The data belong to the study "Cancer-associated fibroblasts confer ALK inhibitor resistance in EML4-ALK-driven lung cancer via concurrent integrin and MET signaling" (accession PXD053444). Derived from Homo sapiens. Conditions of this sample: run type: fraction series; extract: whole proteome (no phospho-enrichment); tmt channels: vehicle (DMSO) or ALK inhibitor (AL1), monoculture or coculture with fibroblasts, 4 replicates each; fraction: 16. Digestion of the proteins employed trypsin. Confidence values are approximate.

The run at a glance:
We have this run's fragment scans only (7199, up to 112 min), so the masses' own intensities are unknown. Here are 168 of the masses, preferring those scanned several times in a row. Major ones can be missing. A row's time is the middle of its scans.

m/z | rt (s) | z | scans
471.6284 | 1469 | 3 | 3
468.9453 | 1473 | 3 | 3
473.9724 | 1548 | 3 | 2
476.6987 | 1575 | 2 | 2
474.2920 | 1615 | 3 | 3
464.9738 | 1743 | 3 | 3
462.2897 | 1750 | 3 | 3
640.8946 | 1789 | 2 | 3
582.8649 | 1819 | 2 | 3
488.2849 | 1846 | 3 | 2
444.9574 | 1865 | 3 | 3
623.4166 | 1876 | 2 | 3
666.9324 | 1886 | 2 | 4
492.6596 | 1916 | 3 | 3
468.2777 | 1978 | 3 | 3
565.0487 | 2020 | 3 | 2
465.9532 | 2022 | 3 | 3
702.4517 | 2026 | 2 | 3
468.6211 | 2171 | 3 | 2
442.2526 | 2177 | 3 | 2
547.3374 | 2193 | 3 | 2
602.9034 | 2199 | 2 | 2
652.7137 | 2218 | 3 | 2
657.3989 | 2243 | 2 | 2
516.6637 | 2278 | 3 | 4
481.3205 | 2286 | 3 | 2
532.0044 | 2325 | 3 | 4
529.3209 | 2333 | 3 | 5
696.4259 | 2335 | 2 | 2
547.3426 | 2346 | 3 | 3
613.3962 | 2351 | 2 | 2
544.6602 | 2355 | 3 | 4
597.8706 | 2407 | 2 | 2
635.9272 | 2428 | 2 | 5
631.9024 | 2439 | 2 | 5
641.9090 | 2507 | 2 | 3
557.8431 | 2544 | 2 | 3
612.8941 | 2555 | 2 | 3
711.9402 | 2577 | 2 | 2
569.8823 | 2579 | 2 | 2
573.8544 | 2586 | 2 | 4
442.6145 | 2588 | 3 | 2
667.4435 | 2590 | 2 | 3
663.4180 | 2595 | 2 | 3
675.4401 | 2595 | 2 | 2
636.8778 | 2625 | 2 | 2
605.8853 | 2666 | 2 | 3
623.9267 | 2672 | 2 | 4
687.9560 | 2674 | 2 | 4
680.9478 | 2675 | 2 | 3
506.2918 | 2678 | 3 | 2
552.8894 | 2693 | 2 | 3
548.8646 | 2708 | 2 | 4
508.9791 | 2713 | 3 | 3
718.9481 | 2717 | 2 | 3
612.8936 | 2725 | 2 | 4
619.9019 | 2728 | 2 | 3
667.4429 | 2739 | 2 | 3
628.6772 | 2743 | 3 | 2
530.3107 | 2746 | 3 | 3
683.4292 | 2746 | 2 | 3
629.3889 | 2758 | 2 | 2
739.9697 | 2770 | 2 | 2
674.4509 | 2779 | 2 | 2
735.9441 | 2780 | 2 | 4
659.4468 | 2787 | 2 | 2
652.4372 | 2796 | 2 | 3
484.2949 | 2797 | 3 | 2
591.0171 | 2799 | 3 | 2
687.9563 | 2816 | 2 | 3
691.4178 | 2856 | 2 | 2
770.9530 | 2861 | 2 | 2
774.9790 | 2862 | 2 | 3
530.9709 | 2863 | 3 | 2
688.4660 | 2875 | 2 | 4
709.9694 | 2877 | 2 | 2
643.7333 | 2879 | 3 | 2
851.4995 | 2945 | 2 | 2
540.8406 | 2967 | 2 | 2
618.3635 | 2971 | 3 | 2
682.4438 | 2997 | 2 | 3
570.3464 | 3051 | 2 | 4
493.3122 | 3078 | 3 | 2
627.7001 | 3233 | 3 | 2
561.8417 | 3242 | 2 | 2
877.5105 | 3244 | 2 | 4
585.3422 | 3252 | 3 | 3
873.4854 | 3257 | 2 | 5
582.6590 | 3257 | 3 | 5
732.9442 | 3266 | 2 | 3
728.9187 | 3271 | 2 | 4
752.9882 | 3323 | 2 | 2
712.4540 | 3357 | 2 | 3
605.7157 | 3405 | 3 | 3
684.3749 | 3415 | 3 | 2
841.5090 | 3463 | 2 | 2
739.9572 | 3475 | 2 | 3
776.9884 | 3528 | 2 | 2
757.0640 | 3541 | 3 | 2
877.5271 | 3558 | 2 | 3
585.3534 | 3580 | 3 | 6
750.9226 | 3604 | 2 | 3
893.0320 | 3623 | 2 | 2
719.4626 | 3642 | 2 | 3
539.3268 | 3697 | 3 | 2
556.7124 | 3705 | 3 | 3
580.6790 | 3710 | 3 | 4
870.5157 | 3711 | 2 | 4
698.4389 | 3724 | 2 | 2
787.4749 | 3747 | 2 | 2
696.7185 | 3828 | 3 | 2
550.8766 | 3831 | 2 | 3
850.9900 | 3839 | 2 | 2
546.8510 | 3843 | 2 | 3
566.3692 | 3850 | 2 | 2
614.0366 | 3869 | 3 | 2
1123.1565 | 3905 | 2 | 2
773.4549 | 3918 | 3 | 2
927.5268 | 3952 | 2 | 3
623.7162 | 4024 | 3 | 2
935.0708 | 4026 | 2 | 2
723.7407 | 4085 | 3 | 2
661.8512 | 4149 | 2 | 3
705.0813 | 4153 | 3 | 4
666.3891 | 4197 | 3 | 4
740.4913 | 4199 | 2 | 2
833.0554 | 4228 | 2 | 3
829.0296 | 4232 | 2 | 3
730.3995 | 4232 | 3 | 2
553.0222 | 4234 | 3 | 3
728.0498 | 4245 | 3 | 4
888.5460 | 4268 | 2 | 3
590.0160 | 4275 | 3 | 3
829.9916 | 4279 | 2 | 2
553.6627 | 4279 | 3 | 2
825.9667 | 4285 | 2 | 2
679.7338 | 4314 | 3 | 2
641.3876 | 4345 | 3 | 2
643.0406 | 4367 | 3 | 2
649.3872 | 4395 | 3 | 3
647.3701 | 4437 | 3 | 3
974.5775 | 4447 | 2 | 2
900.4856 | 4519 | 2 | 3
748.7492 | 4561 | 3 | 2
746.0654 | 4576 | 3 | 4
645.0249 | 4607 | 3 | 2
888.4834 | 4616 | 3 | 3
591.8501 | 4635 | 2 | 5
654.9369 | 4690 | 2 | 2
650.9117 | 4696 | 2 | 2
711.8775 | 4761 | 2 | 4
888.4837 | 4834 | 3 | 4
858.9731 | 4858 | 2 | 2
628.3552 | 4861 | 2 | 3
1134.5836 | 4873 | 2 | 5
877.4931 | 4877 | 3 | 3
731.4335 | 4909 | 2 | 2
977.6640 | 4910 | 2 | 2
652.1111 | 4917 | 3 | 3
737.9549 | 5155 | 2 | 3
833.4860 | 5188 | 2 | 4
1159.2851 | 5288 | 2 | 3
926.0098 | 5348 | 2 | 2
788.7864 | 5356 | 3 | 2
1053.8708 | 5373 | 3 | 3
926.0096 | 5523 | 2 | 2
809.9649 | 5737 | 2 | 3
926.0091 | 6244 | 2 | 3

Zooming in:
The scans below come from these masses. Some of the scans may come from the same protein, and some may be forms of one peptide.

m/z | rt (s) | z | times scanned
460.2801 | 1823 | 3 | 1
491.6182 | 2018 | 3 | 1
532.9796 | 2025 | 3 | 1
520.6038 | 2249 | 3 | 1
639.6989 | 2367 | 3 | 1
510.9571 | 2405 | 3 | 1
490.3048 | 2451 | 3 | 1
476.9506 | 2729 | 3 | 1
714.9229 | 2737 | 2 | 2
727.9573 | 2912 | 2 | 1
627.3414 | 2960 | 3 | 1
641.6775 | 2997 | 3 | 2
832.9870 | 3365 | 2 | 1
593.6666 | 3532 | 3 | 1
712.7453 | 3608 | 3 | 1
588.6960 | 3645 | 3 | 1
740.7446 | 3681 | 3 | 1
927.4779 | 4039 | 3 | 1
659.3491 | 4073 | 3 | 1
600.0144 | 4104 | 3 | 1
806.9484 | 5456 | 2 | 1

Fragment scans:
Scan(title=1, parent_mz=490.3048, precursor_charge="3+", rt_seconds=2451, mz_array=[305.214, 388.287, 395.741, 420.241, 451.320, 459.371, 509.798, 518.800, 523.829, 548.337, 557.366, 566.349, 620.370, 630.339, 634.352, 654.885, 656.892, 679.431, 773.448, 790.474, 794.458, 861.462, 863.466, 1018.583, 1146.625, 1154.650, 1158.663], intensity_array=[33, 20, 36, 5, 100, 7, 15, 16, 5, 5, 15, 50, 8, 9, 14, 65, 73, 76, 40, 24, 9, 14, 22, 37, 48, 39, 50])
Fragment ions:
cleaved tag 305.21
b4++ 395.74
y1+ 451.32
b6++ 509.80
y2-H2O+ 548.34
y2+ 566.35
y3+ 679.43
b4-NH3+ 773.45
b4+ 790.47
y4+ 794.46
b6+ 1018.58
Suggested sequence: (+304.21)-RLTDLDK(+304.21), 95%

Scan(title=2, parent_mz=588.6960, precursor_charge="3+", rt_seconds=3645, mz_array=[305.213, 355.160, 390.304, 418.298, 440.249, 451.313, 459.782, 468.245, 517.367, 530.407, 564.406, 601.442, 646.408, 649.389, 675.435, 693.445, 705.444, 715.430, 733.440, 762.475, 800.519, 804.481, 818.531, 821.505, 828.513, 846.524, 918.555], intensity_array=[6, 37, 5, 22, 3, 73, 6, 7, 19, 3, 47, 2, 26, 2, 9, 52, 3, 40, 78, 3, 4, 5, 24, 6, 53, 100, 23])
Fragment ions:
cleaved tag 305.21
internal PQE 355.16
a1+ 390.30
b1+ 418.30
y5++ 459.78
internal LPQE 468.25
b2+ 517.37
y2+ 564.41
b3+ 646.41
y3-H2O+ 675.44
y3+ 693.45
a4+ 705.44
b4-H2O+ 715.43
b4+ 733.44
y4-NH3+ 804.48
a5+ 818.53
y4+ 821.51
b5-H2O+ 828.51
b5+ 846.52
y5+ 918.56
Suggested sequence: (+304.21)-LVESLPQEIK(+304.21), 99%

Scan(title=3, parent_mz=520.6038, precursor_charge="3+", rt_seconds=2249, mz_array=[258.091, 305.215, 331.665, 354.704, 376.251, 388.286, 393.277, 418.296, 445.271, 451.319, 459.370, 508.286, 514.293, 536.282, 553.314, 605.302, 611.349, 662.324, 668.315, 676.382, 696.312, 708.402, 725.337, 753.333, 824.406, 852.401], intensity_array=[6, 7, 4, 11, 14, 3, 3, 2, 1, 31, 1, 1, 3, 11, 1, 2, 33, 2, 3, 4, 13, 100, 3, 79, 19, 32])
Fragment ions:
internal PC(+57.02) 258.09
cleaved tag 305.22
y3++ 354.70
b1+ 376.25
y1+ 451.32
a2+ 508.29
b2+ 536.28
y2+ 611.35
a3+ 668.32
b3+ 696.31
y3+ 708.40
a4+ 725.34
b4+ 753.33
a5+ 824.41
b5+ 852.40
Suggested sequence: (+304.21)-AC(+57.02)C(+57.02)GVPC(+57.02)K(+304.21), 99%

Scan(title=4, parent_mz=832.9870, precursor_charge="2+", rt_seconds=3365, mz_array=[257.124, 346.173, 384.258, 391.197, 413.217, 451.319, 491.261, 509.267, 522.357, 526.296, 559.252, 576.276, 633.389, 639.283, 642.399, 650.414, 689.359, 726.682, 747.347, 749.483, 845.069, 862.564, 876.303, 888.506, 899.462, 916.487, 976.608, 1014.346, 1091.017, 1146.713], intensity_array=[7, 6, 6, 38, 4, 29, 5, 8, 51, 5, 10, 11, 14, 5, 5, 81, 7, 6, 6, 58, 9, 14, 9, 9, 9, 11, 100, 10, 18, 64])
Fragment ions:
b3+ 391.20
internal QGIN 413.22
y1+ 451.32
y2+ 522.36
b5-NH3+ 559.25
b5+ 576.28
y3-NH3+ 633.39
y3+ 650.41
b6+ 689.36
y4+ 749.48
y5+ 862.56
b8-NH3+ 899.46
b8+ 916.49
y6+ 976.61
y8+ 1146.71
Suggested sequence: NYIQGINLVQAK(+304.21), 99%

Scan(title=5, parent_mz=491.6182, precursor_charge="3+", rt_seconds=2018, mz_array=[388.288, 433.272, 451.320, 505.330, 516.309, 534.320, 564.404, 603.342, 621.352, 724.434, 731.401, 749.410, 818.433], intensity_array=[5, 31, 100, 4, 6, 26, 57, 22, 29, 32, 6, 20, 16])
Fragment ions:
b1+ 433.27
y1+ 451.32
b2-H2O+ 516.31
b2+ 534.32
y2+ 564.40
b3-H2O+ 603.34
b3+ 621.35
y3+ 724.43
b4-H2O+ 731.40
b4+ 749.41
Suggested sequence: (+304.21)-QTSQC(+57.02)LK(+304.21), 99%

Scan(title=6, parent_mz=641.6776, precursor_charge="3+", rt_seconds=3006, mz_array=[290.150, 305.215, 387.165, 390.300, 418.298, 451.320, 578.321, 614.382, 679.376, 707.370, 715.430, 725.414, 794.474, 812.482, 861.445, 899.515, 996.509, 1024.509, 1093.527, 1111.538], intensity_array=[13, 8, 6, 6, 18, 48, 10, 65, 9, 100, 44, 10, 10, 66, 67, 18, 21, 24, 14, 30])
Fragment ions:
cleaved tag 305.22
a1+ 390.30
b1+ 418.30
y1+ 451.32
y2+ 614.38
a3+ 679.38
b3+ 707.37
y3+ 715.43
y4-H2O+ 794.47
y4+ 812.48
b5+ 861.45
y5+ 899.52
a6+ 996.51
b6+ 1024.51
b7-H2O+ 1093.53
b7+ 1111.54
Suggested sequence: (+304.21)-IC(+57.02)EPGYSPTYK(+304.21), 99%

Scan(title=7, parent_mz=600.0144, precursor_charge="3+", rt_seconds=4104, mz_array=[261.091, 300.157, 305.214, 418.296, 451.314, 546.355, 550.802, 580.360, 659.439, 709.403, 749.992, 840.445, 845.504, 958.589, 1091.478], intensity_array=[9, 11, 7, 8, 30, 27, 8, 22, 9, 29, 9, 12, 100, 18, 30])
Fragment ions:
internal ME 261.09
cleaved tag 305.21
b1+ 418.30
y1+ 451.31
b2+ 546.36
y2+ 580.36
b3+ 659.44
y3+ 709.40
y4+ 840.45
b5+ 845.50
b6+ 958.59
Suggested sequence: (+304.21)-IQIADLMEEK(+304.21), 99%

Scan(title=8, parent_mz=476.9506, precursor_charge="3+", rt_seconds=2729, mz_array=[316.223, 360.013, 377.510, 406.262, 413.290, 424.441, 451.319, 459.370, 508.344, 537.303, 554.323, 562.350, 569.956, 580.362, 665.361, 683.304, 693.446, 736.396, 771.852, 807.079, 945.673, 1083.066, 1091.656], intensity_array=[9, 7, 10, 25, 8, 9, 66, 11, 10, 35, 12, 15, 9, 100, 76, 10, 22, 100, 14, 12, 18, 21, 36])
Fragment ions:
b1+ 406.26
y1+ 451.32
b2+ 537.30
y2-H2O+ 562.35
y2+ 580.36
b3+ 665.36
y3+ 693.45
b4+ 736.40
Suggested sequence: (+304.21)-TMQALEK(+304.21), 99%

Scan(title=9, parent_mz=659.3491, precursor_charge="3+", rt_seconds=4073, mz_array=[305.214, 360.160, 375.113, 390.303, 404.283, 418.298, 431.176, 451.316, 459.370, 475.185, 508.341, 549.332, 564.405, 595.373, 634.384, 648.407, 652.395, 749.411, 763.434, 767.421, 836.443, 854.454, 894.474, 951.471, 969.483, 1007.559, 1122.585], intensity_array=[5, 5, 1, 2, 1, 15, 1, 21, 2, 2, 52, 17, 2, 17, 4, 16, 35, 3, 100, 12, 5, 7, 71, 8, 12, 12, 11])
Fragment ions:
cleaved tag 305.21
internal DML 360.16
internal DSDG 375.11
a1+ 390.30
b1+ 418.30
internal LDSD 431.18
y1+ 451.32
internal DMLD 475.19
y2+ 508.34
y3+ 595.37
y4-H2O+ 634.38
b3+ 648.41
y4+ 652.40
y5-H2O+ 749.41
b4+ 763.43
y5+ 767.42
y6-H2O+ 836.44
y6+ 854.45
b5+ 894.47
y7-H2O+ 951.47
y7+ 969.48
b6+ 1007.56
b7+ 1122.59
Suggested sequence: (+304.21)-IMVDMLDSDGSGK(+304.21), 99%

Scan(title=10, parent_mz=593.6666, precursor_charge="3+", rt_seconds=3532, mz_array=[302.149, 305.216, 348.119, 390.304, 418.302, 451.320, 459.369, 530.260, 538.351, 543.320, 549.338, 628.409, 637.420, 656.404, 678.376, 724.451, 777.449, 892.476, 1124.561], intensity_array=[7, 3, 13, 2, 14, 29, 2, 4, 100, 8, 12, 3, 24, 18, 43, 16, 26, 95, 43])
Fragment ions:
cleaved tag 305.22
a1+ 390.30
b1+ 418.30
y1+ 451.32
y2+ 538.35
b2+ 549.34
y3+ 637.42
b3+ 678.38
y4+ 724.45
b4+ 777.45
b5+ 892.48
b7-H2O+ 1124.56
Suggested sequence: (+304.21)-IMEVDYSVSK(+304.21), 99%

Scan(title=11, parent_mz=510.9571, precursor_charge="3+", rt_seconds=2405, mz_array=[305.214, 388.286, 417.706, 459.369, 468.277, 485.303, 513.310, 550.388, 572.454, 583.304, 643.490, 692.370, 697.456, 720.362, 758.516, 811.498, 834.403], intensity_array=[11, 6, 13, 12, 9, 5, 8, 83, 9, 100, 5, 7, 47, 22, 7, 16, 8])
Fragment ions:
cleaved tag 305.21
b4++ 417.71
b1+ 468.28
y2+ 550.39
b2+ 583.30
a3+ 692.37
y3+ 697.46
b3+ 720.36
y4+ 811.50
b4+ 834.40
Suggested sequence: (+304.21)-YDHNFVK(+304.21), 99%

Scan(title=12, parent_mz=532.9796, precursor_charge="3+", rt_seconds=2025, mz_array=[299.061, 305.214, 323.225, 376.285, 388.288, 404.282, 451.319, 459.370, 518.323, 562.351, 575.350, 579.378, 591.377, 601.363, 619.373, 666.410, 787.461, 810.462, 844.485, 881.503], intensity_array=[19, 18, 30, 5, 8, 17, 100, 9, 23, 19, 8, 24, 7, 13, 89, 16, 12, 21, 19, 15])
Fragment ions:
cleaved tag 305.21
a1+ 376.29
b1+ 404.28
y1+ 451.32
b2+ 518.32
y2-NH3+ 562.35
y2+ 579.38
a3+ 591.38
b3-H2O+ 601.36
b3+ 619.37
y3+ 666.41
b5+ 787.46
y5+ 810.46
b6+ 844.49
y6+ 881.50
Suggested sequence: (+304.21)-VNTPAGSSQK(+304.21), 99%

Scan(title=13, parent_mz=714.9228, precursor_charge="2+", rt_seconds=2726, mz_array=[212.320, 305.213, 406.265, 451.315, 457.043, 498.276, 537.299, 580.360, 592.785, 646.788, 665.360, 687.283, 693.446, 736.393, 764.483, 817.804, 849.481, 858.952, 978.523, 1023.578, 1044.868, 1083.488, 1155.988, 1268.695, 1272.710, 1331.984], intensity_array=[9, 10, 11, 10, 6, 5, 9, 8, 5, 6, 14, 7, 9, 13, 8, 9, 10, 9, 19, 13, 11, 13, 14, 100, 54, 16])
Same neutral mass as scan 8, in a different charge state and at about the same time. Shared peaks include scan 8's b1+, b2+, b3+, b4+, y1+, y2+ and y3+.
Fragment ions:
cleaved tag 305.21
b1+ 406.27
y1+ 451.32
b2+ 537.30
y2+ 580.36
b3+ 665.36
y3+ 693.45
b4+ 736.39
y4+ 764.48
b5+ 849.48
b6+ 978.52
y6+ 1023.58
Suggested sequence: (+304.21)-TMQALEK(+304.21), 99%

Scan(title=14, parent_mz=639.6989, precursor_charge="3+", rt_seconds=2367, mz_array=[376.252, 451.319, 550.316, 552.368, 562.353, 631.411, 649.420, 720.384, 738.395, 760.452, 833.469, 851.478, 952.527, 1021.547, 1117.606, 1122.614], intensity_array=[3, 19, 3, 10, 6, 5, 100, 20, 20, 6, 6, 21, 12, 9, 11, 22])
Fragment ions:
b1+ 376.25
y1+ 451.32
b3+ 550.32
y2+ 552.37
y3-H2O+ 631.41
y3+ 649.42
b5-H2O+ 720.38
b5+ 738.40
y4-NH3+ 760.45
b6-H2O+ 833.47
b6+ 851.48
b7+ 952.53
b8-H2O+ 1021.55
Suggested sequence: (+304.21)-ASSTSLTSTQPTK(+304.21), 99%

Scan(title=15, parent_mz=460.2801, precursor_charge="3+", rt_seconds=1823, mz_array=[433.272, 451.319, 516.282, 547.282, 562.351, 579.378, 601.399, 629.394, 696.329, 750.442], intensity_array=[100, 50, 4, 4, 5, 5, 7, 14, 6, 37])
Fragment ions:
b1+ 433.27
y1+ 451.32
y2-NH3+ 562.35
y2+ 579.38
a3+ 601.40
b3+ 629.39
y5+ 750.44
Suggested sequence: (+304.21)-QPVGGGQK(+304.21), 80%

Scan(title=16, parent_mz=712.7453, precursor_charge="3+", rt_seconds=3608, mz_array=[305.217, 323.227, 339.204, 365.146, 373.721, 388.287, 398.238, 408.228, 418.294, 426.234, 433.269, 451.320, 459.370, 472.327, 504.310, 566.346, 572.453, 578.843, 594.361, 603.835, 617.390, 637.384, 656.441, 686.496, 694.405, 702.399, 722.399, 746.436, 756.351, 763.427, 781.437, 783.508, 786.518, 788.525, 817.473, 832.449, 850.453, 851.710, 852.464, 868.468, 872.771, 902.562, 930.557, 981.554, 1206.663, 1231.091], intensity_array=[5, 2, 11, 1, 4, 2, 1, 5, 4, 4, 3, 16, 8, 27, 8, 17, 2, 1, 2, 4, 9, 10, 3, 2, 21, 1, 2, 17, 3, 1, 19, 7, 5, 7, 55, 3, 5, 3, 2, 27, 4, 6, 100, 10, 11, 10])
Fragment ions:
cleaved tag 305.22
internal LPQ 339.20
internal PQLS 426.23
b1+ 433.27
y1+ 451.32
b2+ 504.31
y2+ 566.35
y9++ 603.84
b3+ 617.39
y3+ 637.38
y4+ 694.41
b4+ 746.44
y5-H2O+ 763.43
y5+ 781.44
b5+ 817.47
y6-H2O+ 850.45
y6+ 868.47
a6+ 902.56
b6+ 930.56
y7+ 981.55
y9+ 1206.66
Suggested sequence: (+304.21)-QALEALPQLSSGADK(+304.21), 99%

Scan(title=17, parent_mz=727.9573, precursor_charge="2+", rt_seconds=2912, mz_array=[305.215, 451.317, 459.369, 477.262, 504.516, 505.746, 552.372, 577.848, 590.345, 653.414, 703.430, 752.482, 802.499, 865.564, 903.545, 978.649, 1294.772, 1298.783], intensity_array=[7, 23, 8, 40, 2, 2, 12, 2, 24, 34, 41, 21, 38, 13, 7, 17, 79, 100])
Fragment ions:
cleaved tag 305.22
y1+ 451.32
b2+ 477.26
y2+ 552.37
b3+ 590.35
y3+ 653.41
b4+ 703.43
y4+ 752.48
b5+ 802.50
y5+ 865.56
b6+ 903.55
y6+ 978.65
Suggested sequence: (+304.21)-GDIIVTTK(+304.21), 99%

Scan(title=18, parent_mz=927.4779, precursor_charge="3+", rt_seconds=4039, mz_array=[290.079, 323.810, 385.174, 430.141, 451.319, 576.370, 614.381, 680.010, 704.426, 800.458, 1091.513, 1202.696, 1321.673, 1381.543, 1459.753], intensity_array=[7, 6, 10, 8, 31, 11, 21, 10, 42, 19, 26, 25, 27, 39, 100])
Fragment ions:
internal C(+57.02)E 290.08
internal PSAE 385.17
y1+ 451.32
b3+ 576.37
y2+ 614.38
b4+ 704.43
y3+ 800.46
b10+ 1321.67
y9+ 1459.75
Suggested sequence: (+304.21)-GTLQC(+57.02)EASAVPSAEFQWYK(+304.21), 90%

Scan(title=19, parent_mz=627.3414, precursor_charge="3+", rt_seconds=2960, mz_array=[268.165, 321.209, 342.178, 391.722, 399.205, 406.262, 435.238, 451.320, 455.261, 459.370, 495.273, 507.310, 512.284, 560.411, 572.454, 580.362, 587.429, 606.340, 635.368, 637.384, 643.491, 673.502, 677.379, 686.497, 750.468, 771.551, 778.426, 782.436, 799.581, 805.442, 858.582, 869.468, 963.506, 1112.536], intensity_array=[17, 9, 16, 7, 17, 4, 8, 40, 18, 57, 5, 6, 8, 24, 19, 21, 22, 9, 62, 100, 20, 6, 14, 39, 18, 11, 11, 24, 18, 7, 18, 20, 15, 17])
Fragment ions:
b1+ 406.26
y1+ 451.32
b2+ 507.31
y2+ 580.36
b3+ 635.37
y3+ 637.38
y4+ 750.47
b4+ 782.44
b5+ 869.47
b7-H2O+ 1112.54
Suggested sequence: (+304.21)-TTQFSC(+57.02)TLGEK(+304.21), 99%

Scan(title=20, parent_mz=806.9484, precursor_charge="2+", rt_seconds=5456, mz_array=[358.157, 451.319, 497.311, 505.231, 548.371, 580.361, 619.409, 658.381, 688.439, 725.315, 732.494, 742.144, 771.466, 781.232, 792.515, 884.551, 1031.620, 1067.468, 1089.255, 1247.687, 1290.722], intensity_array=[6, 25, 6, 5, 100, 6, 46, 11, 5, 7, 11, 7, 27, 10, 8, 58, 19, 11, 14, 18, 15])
Fragment ions: none made
Suggested sequence: unknown

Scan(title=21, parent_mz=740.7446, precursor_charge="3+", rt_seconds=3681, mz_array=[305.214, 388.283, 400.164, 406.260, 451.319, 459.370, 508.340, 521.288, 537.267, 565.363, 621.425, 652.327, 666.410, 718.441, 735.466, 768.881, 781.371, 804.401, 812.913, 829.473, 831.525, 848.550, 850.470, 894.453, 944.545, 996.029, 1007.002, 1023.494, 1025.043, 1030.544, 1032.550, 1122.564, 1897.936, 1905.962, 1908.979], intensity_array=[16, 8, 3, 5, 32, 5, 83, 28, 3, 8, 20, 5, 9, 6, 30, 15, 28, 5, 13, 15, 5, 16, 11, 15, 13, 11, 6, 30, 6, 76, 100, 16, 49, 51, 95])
Fragment ions:
cleaved tag 305.21
b1+ 406.26
y1+ 451.32
b2+ 521.29
y2+ 565.36
b3+ 652.33
y3+ 666.41
b4+ 781.37
y4+ 829.47
y11++ 850.47
b5+ 894.45
b6+ 1023.49
b7+ 1122.56
Suggested sequence: (+304.21)-TDMELEVLRYTNK(+304.21), 99%

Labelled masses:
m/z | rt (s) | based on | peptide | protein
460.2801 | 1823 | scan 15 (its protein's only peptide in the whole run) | (+304.21)-QPVGGGQK(+304.21) (uncertain) | NOLC1, if the peptide is right (rests on one peptide)
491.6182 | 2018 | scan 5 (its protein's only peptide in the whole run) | (+304.21)-QTSQC(+57.02)LK(+304.21) | LARS1 (rests on one peptide)
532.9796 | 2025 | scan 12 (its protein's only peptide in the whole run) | (+304.21)-VNTPAGSSQK(+304.21) | VPS72 (rests on one peptide)
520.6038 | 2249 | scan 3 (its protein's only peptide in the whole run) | (+304.21)-AC(+57.02)C(+57.02)GVPC(+57.02)K(+304.21) | COL6A3 (rests on one peptide)
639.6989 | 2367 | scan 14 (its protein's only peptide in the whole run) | (+304.21)-ASSTSLTSTQPTK(+304.21) | NUP214 (rests on one peptide)
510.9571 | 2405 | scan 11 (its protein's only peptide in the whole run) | (+304.21)-YDHNFVK(+304.21) | CTSC (rests on one peptide)
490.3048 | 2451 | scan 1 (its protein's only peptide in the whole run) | (+304.21)-RLTDLDK(+304.21) | SON (rests on one peptide)
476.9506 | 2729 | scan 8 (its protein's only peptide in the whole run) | (+304.21)-TMQALEK(+304.21) | VPS28 (or a close relative) (rests on one peptide)
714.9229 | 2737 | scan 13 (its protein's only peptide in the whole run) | (+304.21)-TMQALEK(+304.21) | VPS28 (or a close relative) (rests on one peptide)
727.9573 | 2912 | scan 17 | (+304.21)-GDIIVTTK(+304.21) | EXOC2
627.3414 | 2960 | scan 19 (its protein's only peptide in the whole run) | (+304.21)-TTQFSC(+57.02)TLGEK(+304.21) | FABP5 (rests on one peptide)
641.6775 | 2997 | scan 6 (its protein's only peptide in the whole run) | (+304.21)-IC(+57.02)EPGYSPTYK(+304.21) | CTSB (rests on one peptide)
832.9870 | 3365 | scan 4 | NYIQGINLVQAK(+304.21) | MRPL12
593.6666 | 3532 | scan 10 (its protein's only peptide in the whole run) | (+304.21)-IMEVDYSVSK(+304.21) | IGF2BP2 (rests on one peptide)
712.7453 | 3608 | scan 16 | (+304.21)-QALEALPQLSSGADK(+304.21) | EXOC2
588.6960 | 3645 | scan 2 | (+304.21)-LVESLPQEIK(+304.21) | MRPL12
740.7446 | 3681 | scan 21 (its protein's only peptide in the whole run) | (+304.21)-TDMELEVLRYTNK(+304.21) | PEPD (rests on one peptide)
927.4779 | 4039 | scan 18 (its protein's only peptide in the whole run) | (+304.21)-GTLQC(+57.02)EASAVPSAEFQWYK(+304.21) | NTM (rests on one peptide)
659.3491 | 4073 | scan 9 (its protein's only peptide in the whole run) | (+304.21)-IMVDMLDSDGSGK(+304.21) | CAPN2 (rests on one peptide)
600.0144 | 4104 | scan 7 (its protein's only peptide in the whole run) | (+304.21)-IQIADLMEEK(+304.21) | IFI16 (or a close relative) (rests on one peptide)
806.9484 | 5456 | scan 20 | unknown | -

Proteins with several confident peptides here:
- Scans 2 and 4: 2 peptides of Large ribosomal subunit protein bL12m (MRPL12, P52815). These scans cover residues 151-162 and 164-173 of its 198 residues.
- Scans 16 and 17: 2 peptides of Exocyst complex component 2 (EXOC2, Q96KP1). These scans cover residues 72-79 and 879-893 of its 924 residues.